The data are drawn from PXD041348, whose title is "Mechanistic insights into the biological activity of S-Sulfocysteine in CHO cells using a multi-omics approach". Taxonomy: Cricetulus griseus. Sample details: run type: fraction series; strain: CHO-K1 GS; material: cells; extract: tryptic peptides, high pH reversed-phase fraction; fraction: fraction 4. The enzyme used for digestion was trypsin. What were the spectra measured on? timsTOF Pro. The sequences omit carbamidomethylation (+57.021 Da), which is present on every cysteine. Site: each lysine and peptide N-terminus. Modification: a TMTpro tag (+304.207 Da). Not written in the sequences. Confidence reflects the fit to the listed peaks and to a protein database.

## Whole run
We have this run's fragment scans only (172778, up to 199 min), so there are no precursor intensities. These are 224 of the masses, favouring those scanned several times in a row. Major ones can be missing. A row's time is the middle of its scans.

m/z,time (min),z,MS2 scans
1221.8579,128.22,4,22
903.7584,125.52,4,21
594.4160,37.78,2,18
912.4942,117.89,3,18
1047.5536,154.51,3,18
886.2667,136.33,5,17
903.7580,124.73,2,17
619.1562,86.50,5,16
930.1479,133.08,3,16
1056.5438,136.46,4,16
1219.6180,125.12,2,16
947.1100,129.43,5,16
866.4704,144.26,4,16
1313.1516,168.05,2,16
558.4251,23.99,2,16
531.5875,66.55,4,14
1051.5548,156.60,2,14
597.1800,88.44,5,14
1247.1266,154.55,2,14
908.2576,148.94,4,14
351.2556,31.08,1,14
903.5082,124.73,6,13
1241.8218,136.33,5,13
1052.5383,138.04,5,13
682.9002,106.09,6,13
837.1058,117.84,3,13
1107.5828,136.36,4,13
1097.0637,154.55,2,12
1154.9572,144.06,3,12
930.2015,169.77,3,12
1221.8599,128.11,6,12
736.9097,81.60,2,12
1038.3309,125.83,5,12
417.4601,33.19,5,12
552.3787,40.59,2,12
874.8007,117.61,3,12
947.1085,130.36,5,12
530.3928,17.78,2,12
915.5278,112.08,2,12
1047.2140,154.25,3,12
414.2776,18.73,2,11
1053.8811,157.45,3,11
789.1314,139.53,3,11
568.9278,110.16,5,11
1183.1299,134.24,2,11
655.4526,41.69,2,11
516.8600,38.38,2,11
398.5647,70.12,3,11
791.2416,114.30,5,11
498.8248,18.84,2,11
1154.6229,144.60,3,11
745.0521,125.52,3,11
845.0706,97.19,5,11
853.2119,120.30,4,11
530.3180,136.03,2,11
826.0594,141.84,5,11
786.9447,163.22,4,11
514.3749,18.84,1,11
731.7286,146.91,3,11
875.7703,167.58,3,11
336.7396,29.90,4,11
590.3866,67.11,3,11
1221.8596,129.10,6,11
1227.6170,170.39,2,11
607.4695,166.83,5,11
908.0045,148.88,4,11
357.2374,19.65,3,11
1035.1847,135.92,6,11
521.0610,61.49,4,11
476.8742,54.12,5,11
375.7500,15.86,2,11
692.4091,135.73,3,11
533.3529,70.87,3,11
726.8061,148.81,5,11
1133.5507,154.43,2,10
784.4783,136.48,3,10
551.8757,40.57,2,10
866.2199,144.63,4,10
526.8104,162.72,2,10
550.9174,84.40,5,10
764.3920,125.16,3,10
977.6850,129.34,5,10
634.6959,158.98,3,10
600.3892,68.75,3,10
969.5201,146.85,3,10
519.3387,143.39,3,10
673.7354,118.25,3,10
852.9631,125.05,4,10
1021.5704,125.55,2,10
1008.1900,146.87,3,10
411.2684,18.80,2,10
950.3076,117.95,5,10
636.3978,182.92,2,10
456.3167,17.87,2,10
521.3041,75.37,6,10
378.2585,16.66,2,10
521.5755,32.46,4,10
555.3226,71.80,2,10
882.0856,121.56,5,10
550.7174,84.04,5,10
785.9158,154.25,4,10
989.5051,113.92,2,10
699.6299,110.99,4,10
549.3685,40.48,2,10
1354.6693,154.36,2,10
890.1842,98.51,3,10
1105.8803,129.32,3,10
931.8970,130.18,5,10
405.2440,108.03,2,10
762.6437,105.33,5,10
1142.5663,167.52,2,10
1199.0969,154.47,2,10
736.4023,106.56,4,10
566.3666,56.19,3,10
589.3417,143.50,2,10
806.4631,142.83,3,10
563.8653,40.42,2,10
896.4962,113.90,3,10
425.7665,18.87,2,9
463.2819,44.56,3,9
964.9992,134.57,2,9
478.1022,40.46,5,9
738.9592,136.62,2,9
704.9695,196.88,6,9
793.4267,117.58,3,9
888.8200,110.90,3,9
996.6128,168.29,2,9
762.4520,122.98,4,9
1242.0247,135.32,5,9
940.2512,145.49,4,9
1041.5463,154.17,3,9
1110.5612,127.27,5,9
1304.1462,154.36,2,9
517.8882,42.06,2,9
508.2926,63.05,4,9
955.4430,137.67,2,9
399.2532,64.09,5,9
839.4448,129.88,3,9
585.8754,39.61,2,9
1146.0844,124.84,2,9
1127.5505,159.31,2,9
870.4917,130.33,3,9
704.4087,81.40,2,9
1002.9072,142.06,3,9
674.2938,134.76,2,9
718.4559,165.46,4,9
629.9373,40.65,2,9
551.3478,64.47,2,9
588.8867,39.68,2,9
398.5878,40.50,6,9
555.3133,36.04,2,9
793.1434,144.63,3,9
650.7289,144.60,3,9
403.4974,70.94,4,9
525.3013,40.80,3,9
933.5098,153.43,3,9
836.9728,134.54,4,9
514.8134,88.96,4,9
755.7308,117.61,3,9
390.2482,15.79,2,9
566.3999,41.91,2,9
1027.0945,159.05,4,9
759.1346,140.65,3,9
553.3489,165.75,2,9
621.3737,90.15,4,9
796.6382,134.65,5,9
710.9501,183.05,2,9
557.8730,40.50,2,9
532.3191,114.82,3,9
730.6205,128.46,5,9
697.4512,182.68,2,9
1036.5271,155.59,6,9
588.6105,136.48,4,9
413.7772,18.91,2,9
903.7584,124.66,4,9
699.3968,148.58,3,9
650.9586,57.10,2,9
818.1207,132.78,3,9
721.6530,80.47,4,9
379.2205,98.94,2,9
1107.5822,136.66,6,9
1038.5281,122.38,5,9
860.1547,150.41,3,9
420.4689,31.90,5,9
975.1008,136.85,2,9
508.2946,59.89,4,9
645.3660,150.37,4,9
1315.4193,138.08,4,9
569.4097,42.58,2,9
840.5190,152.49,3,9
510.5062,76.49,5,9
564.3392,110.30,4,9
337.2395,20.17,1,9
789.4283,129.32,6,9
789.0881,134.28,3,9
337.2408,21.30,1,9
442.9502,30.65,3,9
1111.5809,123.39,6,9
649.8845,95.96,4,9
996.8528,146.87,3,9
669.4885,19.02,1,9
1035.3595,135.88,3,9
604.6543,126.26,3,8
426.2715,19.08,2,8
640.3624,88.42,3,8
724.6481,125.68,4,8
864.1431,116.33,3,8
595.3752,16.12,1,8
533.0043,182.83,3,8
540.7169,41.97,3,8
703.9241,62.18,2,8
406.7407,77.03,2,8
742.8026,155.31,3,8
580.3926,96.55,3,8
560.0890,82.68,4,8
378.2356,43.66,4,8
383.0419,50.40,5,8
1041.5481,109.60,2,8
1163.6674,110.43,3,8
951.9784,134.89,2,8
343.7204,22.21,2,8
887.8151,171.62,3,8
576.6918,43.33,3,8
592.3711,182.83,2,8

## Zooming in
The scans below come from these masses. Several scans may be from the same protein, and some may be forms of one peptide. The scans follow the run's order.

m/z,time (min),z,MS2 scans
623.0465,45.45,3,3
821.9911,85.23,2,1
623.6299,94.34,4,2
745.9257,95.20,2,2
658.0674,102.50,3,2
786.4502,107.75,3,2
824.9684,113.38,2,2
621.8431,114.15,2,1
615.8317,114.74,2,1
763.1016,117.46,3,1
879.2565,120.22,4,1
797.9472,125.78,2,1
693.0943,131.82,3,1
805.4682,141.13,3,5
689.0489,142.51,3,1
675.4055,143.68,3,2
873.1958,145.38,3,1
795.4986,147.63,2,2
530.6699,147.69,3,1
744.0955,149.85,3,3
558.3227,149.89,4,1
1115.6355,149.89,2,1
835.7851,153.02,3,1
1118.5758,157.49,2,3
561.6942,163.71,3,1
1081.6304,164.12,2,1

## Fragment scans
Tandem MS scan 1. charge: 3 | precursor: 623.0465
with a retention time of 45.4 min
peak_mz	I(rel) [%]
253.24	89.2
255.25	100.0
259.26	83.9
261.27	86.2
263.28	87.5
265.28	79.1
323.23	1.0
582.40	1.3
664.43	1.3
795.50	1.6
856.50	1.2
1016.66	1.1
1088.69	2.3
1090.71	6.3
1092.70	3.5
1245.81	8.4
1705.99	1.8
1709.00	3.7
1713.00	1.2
Candidate peptides: no confident match

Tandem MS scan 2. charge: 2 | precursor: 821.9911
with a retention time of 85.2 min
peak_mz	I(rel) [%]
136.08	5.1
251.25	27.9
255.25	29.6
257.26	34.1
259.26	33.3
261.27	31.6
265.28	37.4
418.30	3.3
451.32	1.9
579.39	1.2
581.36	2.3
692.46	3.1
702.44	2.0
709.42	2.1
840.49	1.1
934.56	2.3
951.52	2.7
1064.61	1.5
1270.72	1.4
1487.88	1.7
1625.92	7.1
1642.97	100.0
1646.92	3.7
Candidate peptides:
#1 LYQNQLQK (0.90)
Protein: Torsin (Tor1b, A0A8C2N1C1)
Ion assignments: {"451.32": "y1", "579.39": "y2", "692.46": "y3", "934.56": "y5", "418.30": "b1", "581.36": "b2", "709.42": "b3", "951.52": "b5", "1064.61": "b6", "1642.97": "parent", "136.08": "imm(Y)"}

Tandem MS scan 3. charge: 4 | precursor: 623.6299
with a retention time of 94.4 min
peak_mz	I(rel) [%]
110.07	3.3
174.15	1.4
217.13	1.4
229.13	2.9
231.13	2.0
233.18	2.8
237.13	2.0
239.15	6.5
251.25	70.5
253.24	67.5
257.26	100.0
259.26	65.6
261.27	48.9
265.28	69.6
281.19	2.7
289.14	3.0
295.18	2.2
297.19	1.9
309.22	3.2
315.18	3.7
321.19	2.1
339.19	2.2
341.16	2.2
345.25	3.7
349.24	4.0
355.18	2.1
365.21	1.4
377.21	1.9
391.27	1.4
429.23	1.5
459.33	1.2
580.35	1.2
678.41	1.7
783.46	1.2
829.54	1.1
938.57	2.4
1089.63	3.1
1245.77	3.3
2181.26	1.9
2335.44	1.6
Candidate peptides:
#1 SKITVTSEVPFSKR (0.60)
Protein: Large ribosomal subunit protein eL22 (Rpl22, A0A3L7IA10), if the peptide is right
Ion assignments: {"938.57": "y5"}

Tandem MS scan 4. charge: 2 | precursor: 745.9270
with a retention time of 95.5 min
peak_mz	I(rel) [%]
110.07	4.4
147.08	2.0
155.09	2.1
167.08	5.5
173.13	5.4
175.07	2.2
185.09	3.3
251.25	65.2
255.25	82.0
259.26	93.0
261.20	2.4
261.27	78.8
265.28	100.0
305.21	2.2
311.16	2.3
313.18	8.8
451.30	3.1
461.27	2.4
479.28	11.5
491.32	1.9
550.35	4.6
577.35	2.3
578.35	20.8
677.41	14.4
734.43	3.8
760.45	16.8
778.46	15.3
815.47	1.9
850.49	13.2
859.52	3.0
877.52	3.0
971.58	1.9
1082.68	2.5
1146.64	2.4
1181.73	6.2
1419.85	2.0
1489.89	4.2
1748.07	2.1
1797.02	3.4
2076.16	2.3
Candidate peptides: none found

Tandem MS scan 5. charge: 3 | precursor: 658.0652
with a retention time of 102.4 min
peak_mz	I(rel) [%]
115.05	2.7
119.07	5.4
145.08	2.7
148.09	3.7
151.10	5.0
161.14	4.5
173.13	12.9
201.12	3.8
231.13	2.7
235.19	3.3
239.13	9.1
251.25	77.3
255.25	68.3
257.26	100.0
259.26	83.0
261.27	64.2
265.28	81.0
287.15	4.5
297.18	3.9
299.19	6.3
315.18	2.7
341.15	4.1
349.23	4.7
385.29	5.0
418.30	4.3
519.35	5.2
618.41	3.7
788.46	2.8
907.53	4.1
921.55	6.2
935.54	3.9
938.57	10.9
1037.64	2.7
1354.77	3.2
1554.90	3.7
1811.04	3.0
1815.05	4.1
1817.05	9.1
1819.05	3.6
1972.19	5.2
Candidate peptides:
#1 ITVTSEVPFSKR (0.90)
Protein: Large ribosomal subunit protein eL22 (Rpl22, A0A3L7IA10)
Ion assignments: {"938.57": "y5", "1037.64": "y6", "1354.77": "y9", "1554.90": "y11", "418.30": "b1", "519.35": "b2", "618.41": "b3", "935.54": "b6", "921.55": "y5-NH3"}

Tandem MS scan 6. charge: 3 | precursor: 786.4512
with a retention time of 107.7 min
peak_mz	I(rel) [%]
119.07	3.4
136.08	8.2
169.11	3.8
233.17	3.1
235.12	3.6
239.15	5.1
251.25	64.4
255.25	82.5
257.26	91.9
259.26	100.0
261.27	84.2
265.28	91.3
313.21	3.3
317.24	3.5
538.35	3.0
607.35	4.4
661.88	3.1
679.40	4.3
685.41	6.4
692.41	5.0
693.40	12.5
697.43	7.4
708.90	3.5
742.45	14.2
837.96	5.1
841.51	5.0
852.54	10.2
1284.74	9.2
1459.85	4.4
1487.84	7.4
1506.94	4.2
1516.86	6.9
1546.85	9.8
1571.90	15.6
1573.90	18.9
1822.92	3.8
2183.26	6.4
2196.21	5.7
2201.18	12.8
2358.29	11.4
Candidate peptides:
#1 KDPYTATMVGFSK (0.90)
Protein: TBC1 domain family member 15 (Tbc1d15, A0A8C2MJC3)
Ion assignments: {"538.35": "y2", "685.41": "y3", "742.45": "y4", "841.51": "y5", "852.54": "b2", "607.35": "b5^2+", "1284.74": "b6", "693.40": "b7^2+", "136.08": "imm(Y)"}

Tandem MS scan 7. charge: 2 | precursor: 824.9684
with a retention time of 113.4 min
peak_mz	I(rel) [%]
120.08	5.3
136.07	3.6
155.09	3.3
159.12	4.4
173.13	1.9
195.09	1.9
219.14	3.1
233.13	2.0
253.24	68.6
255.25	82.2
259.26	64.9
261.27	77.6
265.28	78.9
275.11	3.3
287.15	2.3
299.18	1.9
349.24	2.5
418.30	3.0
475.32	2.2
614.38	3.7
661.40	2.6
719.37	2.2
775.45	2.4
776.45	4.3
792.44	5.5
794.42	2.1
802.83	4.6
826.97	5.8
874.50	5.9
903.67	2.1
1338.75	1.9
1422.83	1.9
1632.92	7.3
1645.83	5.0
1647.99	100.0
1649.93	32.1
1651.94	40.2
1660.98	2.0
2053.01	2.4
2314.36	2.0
Candidate peptides:
#1 IGWNPYYK (0.60)
Protein: Riboflavin kinase (Rfk, A0A8C2LZT1), if the peptide is right
Ion assignments: {"614.38": "y2", "874.50": "y4", "418.30": "b1", "475.32": "b2", "661.40": "b3", "775.45": "b4", "136.07": "imm(Y)"}

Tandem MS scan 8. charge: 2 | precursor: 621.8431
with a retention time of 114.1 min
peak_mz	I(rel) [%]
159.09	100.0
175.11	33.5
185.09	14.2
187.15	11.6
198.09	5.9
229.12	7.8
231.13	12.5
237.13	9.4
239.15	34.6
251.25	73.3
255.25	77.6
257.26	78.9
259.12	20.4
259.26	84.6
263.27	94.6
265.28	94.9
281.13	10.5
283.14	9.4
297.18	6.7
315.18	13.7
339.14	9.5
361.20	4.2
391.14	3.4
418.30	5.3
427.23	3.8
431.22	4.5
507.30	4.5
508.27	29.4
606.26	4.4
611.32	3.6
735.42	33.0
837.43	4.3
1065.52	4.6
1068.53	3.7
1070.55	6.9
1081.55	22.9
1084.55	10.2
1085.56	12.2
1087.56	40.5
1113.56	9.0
Candidate peptides:
#1 TTLDFWR (0.95)
Protein: Torsin (Tor1b, A0A8C2N1C1)
Ion assignments: {"361.20": "y2", "508.27": "y3", "837.43": "y6", "507.30": "b2", "735.42": "b4", "606.26": "y4-NH3", "159.09": "imm(W)"}

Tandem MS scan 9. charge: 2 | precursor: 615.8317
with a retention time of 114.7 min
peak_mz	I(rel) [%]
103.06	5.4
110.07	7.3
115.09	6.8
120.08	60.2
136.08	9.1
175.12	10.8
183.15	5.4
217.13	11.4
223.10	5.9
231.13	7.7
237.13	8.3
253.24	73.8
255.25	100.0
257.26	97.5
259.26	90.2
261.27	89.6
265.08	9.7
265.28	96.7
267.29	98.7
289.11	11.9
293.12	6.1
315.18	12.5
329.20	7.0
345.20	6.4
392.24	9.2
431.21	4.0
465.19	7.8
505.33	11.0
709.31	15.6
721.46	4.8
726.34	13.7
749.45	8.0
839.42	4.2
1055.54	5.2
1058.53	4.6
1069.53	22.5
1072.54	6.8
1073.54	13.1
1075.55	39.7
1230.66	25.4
Candidate peptides:
#1 SLPFFCR (0.90)
Protein: Riboflavin kinase (Rfk, A0A8C2LZT1)
Ion assignments: {"175.12": "y1", "726.34": "y5", "839.42": "y6", "392.24": "b1", "505.33": "b2", "749.45": "b4", "465.19": "y3-NH3", "709.31": "y5-NH3", "1230.66": "parent", "120.08": "imm(F)"}

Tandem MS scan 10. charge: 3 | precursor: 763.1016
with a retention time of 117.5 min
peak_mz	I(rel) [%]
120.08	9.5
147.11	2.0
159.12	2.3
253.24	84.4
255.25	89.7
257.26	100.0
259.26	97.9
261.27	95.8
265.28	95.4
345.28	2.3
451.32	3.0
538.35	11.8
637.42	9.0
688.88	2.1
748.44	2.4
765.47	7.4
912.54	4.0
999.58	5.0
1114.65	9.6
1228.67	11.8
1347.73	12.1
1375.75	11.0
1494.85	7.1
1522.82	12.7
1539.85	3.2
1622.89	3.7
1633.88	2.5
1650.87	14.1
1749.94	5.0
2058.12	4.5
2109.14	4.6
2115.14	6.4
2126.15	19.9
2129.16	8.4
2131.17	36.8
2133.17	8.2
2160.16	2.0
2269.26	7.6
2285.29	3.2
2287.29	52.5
Candidate peptides:
#1 FKDDNFFQVSK (0.90)
Protein: Riboflavin kinase (Rfk, A0A8C2LZT1)
Ion assignments: {"451.32": "y1", "538.35": "y2", "637.42": "y3", "765.47": "y4", "912.54": "y5", "1114.65": "b4", "1228.67": "b5", "1375.75": "b6", "1522.82": "b7", "1650.87": "b8", "1749.94": "b9", "748.44": "y4-NH3", "1622.89": "a8", "2287.29": "parent", "120.08": "imm(F)"}

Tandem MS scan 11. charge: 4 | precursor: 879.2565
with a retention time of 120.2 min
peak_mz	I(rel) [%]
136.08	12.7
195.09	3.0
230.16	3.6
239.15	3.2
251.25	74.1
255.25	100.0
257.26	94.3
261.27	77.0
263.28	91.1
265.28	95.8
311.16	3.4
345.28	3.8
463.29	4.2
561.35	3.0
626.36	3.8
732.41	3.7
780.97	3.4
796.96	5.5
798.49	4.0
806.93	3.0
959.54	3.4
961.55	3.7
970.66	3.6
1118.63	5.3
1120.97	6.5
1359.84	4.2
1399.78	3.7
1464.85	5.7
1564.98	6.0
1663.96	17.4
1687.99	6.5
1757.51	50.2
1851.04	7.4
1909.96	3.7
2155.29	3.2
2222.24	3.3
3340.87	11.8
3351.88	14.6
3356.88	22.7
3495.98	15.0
Candidate peptides:
#1 KGIVDQSQQAYQEAFEISKK (0.90)
Protein: 14-3-3 protein zeta/delta (Ywhaz, G3HKZ1)
Ion assignments: {"970.66": "y3", "1359.84": "y6", "1687.99": "y9", "1851.04": "y10", "961.55": "y11^2+", "1464.85": "b8", "796.96": "b9^2+", "1663.96": "b10", "1757.51": "parent^2+", "136.08": "imm(Y)"}

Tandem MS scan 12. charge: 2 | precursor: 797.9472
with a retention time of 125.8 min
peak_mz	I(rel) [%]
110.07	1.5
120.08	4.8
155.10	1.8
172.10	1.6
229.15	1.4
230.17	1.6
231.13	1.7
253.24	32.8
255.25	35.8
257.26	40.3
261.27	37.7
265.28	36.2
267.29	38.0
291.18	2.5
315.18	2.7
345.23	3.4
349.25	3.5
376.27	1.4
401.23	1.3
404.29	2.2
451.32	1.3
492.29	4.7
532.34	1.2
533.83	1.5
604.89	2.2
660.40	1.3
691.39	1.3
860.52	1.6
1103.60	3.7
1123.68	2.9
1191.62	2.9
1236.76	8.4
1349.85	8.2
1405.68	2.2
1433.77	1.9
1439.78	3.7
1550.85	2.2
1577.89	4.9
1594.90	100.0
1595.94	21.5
Candidate peptides:
#1 VQQTVQDLFGR (0.90)
Protein: Stress-70 protein, mitochondrial (HSPA9, O35501)
Ion assignments: {"492.29": "y4", "1191.62": "y10", "532.34": "b2", "660.40": "b3", "860.52": "b5", "1103.60": "b7", "1594.90": "parent", "120.08": "imm(F)"}

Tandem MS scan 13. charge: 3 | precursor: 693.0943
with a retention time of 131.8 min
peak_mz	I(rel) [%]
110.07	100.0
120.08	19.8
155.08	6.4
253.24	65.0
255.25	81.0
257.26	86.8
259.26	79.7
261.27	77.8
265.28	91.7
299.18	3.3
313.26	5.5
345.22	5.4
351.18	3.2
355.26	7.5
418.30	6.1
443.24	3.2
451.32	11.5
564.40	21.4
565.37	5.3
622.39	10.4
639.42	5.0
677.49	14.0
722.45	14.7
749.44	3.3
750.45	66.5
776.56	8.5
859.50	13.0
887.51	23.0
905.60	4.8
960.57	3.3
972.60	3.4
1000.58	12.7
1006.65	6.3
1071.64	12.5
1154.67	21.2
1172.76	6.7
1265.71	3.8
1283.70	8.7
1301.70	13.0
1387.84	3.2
Candidate peptides:
#1 LFGQHLATEVILK (0.99)
Protein: Torsin (Tor1b, A0A8C2N1C1)
Ion assignments: {"451.32": "y1", "564.40": "y2", "677.49": "y3", "776.56": "y4", "905.60": "y5", "1006.65": "y6", "418.30": "b1", "565.37": "b2", "622.39": "b3", "750.45": "b4", "887.51": "b5", "1000.58": "b6", "1071.64": "b7", "1301.70": "b9", "1172.76": "y8-H2O", "1154.67": "b8-H2O", "1283.70": "b9-H2O", "722.45": "a4", "972.60": "a6", "110.07": "imm(H)", "120.08": "imm(F)"}

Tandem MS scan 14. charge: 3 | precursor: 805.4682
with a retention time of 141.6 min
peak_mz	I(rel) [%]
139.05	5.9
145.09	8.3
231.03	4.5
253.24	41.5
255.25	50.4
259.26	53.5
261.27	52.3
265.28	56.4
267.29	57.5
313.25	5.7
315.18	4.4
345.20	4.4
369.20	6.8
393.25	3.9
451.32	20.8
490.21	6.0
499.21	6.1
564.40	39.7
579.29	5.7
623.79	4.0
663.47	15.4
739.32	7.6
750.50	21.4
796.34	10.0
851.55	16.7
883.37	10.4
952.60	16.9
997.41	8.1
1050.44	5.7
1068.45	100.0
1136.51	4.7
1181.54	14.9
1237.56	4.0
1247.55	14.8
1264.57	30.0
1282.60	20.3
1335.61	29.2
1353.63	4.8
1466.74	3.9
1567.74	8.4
Candidate peptides: no reliable match

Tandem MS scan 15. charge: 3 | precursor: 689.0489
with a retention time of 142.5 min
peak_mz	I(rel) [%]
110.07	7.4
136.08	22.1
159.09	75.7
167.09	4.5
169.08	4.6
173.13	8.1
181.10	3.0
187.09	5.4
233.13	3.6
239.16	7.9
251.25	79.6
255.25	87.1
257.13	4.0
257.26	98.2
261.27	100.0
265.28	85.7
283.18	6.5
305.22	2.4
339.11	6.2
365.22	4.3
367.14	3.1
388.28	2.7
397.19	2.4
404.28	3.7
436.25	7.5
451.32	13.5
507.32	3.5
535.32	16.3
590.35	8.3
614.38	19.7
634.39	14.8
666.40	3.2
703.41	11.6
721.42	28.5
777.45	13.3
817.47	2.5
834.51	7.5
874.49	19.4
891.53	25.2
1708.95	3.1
Candidate peptides:
#1 MVVSIGWNPYYK (0.99)
Protein: Riboflavin kinase (Rfk, A0A8C2LZT1)
Ion assignments: {"451.32": "y1", "614.38": "y2", "777.45": "y3", "874.49": "y4", "436.25": "b1", "535.32": "b2", "634.39": "b3", "721.42": "b4", "834.51": "b5", "891.53": "b6", "703.41": "b4-H2O", "507.32": "a2", "136.08": "imm(Y)", "159.09": "imm(W)"}

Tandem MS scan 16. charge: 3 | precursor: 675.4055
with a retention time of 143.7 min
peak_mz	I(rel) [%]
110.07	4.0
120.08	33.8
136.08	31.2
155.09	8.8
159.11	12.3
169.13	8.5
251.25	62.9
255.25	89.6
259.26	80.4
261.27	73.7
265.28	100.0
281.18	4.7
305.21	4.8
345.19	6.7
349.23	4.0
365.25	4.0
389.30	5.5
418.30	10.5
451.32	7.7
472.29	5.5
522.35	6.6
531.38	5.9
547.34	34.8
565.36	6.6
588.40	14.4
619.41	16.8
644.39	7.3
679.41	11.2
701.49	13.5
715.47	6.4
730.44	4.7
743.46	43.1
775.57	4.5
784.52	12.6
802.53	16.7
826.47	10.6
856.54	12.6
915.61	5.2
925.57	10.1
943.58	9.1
Candidate peptides:
#1 LEPVLSVGVFNNK (0.99)
Protein: Torsin (Tor1b, A0A8C2N1C1)
Ion assignments: {"451.32": "y1", "565.36": "y2", "826.47": "y4", "418.30": "b1", "547.34": "b2", "644.39": "b3", "743.46": "b4", "856.54": "b5", "943.58": "b6", "730.44": "y11-H2O^2+", "925.57": "b6-H2O", "715.47": "a4", "120.08": "imm(F)", "305.21": "whole tag"}

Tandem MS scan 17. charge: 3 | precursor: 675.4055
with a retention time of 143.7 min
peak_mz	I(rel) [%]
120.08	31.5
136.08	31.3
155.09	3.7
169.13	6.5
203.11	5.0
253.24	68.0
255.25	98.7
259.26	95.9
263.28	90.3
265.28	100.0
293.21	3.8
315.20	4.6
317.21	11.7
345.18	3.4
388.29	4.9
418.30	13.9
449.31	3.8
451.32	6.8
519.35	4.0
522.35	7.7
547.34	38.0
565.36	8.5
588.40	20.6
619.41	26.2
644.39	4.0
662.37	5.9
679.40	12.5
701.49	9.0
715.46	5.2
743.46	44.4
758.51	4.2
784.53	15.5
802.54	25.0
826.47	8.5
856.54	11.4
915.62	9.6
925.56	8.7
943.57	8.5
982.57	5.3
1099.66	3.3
Same precursor as scan 16 and at about the same time. Shared peaks include that scan's b2, b3, b4, b5, b6, y1, y2 and y4.
Candidate peptides:
#1 LEPVLSVGVFNNK (0.99)
Protein: Torsin (Tor1b, A0A8C2N1C1)
Ion assignments: {"451.32": "y1", "565.36": "y2", "679.40": "y3", "826.47": "y4", "982.57": "y6", "418.30": "b1", "547.34": "b2", "644.39": "b3", "743.46": "b4", "856.54": "b5", "943.57": "b6", "1099.66": "b8", "662.37": "y3-NH3", "519.35": "a2", "715.46": "a4", "120.08": "imm(F)"}

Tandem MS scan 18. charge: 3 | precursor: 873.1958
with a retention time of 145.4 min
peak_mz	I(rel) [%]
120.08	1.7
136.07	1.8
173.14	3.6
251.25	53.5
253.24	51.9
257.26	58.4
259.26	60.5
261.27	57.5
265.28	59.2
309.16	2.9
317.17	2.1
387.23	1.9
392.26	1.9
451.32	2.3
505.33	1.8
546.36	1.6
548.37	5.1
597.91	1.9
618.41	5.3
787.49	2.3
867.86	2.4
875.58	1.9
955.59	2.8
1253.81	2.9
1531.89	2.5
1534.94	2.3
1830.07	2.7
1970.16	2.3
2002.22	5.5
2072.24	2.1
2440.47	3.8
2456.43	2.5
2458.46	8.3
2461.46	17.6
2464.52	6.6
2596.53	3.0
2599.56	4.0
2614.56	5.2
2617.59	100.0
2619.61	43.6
Candidate peptides:
#1 AVAQIVTVYDKLQEK (0.90)
Protein: E3 ubiquitin protein ligase (Rnf20, G3HJY1)
Ion assignments: {"451.32": "y1", "1253.81": "y5", "1531.89": "y7", "2072.24": "y12", "546.36": "b3", "787.49": "b5", "955.59": "b12^2+", "618.41": "y5-H2O^2+", "2617.59": "parent", "136.07": "imm(Y)"}

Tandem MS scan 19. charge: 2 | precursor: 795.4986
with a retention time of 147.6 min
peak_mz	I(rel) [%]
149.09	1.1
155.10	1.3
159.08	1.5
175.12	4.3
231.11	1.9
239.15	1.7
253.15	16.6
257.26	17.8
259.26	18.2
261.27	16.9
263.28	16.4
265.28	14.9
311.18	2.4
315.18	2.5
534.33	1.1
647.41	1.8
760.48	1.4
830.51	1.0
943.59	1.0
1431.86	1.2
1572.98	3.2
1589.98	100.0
Candidate peptides:
#1 TQLIQLSTLLR (0.90)
Protein: TBC1 domain family member 15 (Tbc1d15, A0A8C2MJC3)
Ion assignments: {"175.12": "y1", "830.51": "y7", "943.59": "y8", "534.33": "b2", "647.41": "b3", "760.48": "b4", "1589.98": "parent"}

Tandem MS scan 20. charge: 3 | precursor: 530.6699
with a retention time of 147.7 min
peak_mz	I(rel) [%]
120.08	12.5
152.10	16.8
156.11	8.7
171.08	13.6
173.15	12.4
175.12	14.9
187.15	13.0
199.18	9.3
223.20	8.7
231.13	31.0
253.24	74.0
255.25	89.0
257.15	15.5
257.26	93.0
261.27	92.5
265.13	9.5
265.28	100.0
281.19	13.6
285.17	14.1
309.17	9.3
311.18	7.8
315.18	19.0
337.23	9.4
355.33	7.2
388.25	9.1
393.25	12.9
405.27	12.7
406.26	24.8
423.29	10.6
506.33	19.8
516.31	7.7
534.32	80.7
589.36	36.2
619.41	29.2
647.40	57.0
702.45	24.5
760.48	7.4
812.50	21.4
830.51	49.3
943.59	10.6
The same neutral mass as scan 19, in a different charge state and at about the same time. Shared peaks include scan 19's b2, b3, b4, y1, y7 and y8.
Candidate peptides:
#1 TQLIQLSTLLR (0.99)
Protein: TBC1 domain family member 15 (Tbc1d15, A0A8C2MJC3)
Ion assignments: {"175.12": "y1", "589.36": "y5", "702.45": "y6", "830.51": "y7", "943.59": "y8", "406.26": "b1", "534.32": "b2", "647.40": "b3", "760.48": "b4", "812.50": "y7-H2O", "516.31": "b2-H2O", "506.33": "a2", "619.41": "a3"}

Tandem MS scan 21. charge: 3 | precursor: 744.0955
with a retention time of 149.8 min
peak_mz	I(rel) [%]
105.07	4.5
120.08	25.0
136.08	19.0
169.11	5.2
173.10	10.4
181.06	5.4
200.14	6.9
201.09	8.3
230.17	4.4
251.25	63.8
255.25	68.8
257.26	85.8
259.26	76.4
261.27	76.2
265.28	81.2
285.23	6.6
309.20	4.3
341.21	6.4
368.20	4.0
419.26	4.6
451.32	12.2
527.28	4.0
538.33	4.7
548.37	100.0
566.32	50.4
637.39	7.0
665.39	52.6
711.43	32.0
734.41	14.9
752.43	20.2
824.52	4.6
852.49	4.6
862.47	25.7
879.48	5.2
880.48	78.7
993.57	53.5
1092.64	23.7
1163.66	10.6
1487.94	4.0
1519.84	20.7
Candidate peptides:
#1 NFVSQIVAENLYPK (0.99)
Protein: Torsin (Tor1b, A0A8C2N1C1)
Ion assignments: {"451.32": "y1", "548.37": "y2", "711.43": "y3", "824.52": "y4", "419.26": "b1", "566.32": "b2", "665.39": "b3", "752.43": "b4", "880.48": "b5", "993.57": "b6", "1092.64": "b7", "1163.66": "b8", "1519.84": "b11", "734.41": "b4-H2O", "862.47": "b5-H2O", "538.33": "a2", "637.39": "a3", "852.49": "a5", "120.08": "imm(F)", "136.08": "imm(Y)"}

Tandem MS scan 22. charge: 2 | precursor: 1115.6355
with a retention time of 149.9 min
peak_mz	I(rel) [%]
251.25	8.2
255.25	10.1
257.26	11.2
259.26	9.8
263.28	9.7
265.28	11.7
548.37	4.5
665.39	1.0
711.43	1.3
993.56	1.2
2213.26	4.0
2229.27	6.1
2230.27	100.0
The same neutral mass as scan 21, at another charge and at about the same time. Recurring here: that scan's b3, b6, y2 and y3.
Candidate peptides:
#1 NFVSQIVAENLYPK (0.90)
Protein: Torsin (Tor1b, A0A8C2N1C1)
Ion assignments: {"548.37": "y2", "711.43": "y3", "665.39": "b3", "993.56": "b6", "2230.27": "parent"}

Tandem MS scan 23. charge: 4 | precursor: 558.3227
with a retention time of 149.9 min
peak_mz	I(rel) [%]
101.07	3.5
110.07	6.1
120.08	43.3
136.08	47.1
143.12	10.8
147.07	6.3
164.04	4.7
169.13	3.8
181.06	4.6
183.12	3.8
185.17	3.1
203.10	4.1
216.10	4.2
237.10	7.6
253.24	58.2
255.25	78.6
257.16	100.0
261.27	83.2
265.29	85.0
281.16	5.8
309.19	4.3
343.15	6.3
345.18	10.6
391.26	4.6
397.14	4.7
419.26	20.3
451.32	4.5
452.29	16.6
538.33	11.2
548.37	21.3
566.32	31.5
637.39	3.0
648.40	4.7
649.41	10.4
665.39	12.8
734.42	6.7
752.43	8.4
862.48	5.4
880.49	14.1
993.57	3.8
The same neutral mass as scan 21, in a different charge state and at about the same time. Shared peaks include that scan's b1, b2, b3, b4, b5, b6, y1 and y2.
Candidate peptides:
#1 NFVSQIVAENLYPK (0.99)
Protein: Torsin (Tor1b, A0A8C2N1C1)
Ion assignments: {"451.32": "y1", "548.37": "y2", "419.26": "b1", "566.32": "b2", "665.39": "b3", "752.43": "b4", "880.49": "b5", "993.57": "b6", "862.48": "b5-H2O", "391.26": "a1", "538.33": "a2", "637.39": "a3", "120.08": "imm(F)", "136.08": "imm(Y)"}

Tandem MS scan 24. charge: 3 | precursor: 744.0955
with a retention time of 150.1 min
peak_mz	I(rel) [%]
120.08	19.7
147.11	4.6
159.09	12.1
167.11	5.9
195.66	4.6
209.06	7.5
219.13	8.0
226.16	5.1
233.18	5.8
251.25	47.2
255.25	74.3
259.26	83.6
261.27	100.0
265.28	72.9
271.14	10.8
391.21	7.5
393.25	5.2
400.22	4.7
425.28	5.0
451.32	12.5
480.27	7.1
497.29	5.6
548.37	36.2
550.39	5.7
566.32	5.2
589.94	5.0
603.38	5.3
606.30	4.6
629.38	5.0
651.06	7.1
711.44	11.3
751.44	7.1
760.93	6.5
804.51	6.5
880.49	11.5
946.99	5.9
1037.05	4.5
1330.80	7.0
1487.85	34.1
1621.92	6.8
Same precursor as scan 21 and at about the same time. Recurring here: that scan's b2, b5, y1, y2 and y3.
Candidate peptides:
#1 NFVSQIVAENLYPK (0.90)
Protein: Torsin (Tor1b, A0A8C2N1C1)
Ion assignments: {"451.32": "y1", "226.16": "y1^2+", "548.37": "y2", "711.44": "y3", "566.32": "b2", "880.49": "b5", "120.08": "imm(F)"}

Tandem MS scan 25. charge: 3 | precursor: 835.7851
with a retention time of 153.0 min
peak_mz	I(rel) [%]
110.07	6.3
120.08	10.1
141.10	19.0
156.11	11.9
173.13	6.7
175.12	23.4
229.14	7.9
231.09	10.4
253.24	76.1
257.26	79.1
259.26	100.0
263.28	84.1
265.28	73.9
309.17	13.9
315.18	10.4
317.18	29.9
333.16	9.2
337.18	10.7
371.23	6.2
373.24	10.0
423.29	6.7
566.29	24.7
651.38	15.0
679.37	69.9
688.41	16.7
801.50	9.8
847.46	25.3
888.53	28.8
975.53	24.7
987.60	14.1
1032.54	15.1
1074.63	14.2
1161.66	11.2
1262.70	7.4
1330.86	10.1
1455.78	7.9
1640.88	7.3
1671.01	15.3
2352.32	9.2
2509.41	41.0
Candidate peptides:
#1 TCLPAQGPNTSSVSLWTILR (0.99)
Protein: Oxysterol-binding protein (Osbpl3, A0A8C2MEM6)
Ion assignments: {"175.12": "y1", "688.41": "y5", "801.50": "y6", "888.53": "y7", "987.60": "y8", "1074.63": "y9", "1161.66": "y10", "1262.70": "y11", "566.29": "b2", "679.37": "b3", "847.46": "b5", "975.53": "b6", "1032.54": "b7", "1455.78": "y13-H2O", "1640.88": "y15-H2O", "651.38": "a3"}

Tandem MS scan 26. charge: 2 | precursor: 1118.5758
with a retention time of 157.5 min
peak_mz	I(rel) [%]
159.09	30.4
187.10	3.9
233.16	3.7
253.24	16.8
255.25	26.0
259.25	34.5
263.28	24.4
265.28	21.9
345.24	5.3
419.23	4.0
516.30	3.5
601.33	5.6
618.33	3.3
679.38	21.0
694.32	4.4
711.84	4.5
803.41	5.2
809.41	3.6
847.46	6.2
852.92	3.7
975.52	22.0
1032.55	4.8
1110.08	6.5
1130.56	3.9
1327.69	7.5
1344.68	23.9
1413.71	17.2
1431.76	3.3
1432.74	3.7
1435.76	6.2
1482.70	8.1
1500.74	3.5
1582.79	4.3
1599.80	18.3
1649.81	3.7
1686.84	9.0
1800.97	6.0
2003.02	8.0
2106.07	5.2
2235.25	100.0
Compared with scan 25, this peptide measures about 269.20 Da lighter. Recurring here: that scan's b3, b5, b6 and b7.
Candidate peptides:
#1 TCLPAQGPNTSSVSLWTI (0.90)
Protein: Oxysterol-binding protein (Osbpl3, A0A8C2MEM6)
Ion assignments: {"419.23": "y3", "679.38": "b3", "847.46": "b5", "975.52": "b6", "1032.55": "b7", "1344.68": "b10", "601.33": "y5-H2O", "1413.71": "b11-H2O", "1500.74": "b12-H2O", "1599.80": "b13-H2O", "1686.84": "b14-H2O", "1110.08": "parent-NH3^2+", "159.09": "imm(W)"}

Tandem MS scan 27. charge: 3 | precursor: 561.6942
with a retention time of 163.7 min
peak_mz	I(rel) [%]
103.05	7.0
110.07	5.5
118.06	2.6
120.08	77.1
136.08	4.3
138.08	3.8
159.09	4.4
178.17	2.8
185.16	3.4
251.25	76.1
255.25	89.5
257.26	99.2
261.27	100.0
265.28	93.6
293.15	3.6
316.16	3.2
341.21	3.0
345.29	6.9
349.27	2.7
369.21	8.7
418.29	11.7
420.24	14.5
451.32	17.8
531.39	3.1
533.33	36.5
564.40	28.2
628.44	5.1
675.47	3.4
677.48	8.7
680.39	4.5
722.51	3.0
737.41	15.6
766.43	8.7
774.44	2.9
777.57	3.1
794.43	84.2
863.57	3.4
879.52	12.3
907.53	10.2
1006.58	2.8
Candidate peptides:
#1 DIFGGIVLLK (0.99)
Protein: Arachidonate--CoA ligase (I79_020398, G3I9Y6)
Ion assignments: {"451.32": "y1", "564.40": "y2", "677.48": "y3", "420.24": "b1", "533.33": "b2", "680.39": "b3", "737.41": "b4", "794.43": "b5", "907.53": "b6", "1006.58": "b7", "879.52": "a6", "120.08": "imm(F)"}

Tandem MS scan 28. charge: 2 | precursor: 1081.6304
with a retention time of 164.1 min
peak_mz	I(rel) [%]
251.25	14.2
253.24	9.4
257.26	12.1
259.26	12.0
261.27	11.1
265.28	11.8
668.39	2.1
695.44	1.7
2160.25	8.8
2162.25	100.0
Candidate peptides:
#1 LYSPSQIGAFVLMK (0.60)
Protein: Stress-70 protein, mitochondrial (HSPA9, O35501), if the peptide is right
Ion assignments: {"695.44": "y3", "668.39": "b3", "2162.25": "parent"}

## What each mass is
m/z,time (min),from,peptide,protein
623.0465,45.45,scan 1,unassigned,-
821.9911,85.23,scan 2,LYQNQLQK,Tor1b
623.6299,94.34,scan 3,SKITVTSEVPFSKR (uncertain),"Rpl22, if the peptide is right"
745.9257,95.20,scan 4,unassigned,-
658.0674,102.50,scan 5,ITVTSEVPFSKR,Rpl22
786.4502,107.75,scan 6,KDPYTATMVGFSK,Tbc1d15
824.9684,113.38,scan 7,IGWNPYYK (uncertain),"Rfk, if the peptide is right"
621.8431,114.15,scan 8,TTLDFWR,Tor1b
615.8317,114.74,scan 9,SLPFFCR,Rfk
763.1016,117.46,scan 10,FKDDNFFQVSK,Rfk
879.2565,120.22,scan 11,KGIVDQSQQAYQEAFEISKK,Ywhaz
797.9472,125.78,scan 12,VQQTVQDLFGR,HSPA9
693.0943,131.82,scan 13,LFGQHLATEVILK,Tor1b
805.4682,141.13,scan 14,unassigned,-
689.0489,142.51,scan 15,MVVSIGWNPYYK,Rfk
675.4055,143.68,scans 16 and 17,LEPVLSVGVFNNK,Tor1b
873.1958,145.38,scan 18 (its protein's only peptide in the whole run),AVAQIVTVYDKLQEK,Rnf20 (rests on one peptide)
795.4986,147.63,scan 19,TQLIQLSTLLR,Tbc1d15
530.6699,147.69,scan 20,TQLIQLSTLLR,Tbc1d15
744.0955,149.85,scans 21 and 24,NFVSQIVAENLYPK,Tor1b
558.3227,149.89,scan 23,NFVSQIVAENLYPK,Tor1b
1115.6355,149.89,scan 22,NFVSQIVAENLYPK,Tor1b
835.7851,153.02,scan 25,TCLPAQGPNTSSVSLWTILR,Osbpl3
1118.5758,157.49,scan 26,TCLPAQGPNTSSVSLWTI,Osbpl3
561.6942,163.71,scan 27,DIFGGIVLLK,Arachidonate--CoA ligase (G3I9Y6)
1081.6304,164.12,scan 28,LYSPSQIGAFVLMK (uncertain),"HSPA9, if the peptide is right"

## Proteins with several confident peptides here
- Scans 2, 8, 13, 16, 17, 21, 22, 23 and 24: 5 peptides of Torsin (Tor1b, A0A8C2N1C1). These scans cover residues 73-85, 113-126, 150-157, 221-227 and 240-252 of its 333 residues.
- Scans 6, 19 and 20: 2 peptides of TBC1 domain family member 15 (Tbc1d15, A0A8C2MJC3). These scans cover residues 223-235 and 480-490 of its 673 residues.
- Scans 9, 10 and 15: 3 peptides of Riboflavin kinase (Rfk, A0A8C2LZT1). These scans cover residues 3-9, 61-72 and 138-148 of its 155 residues. Scan 7 may belong here too.
- Scans 25 and 26: 2 peptides of Oxysterol-binding protein (Osbpl3, A0A8C2MEM6). These scans cover residues 513-532 of its 886 residues.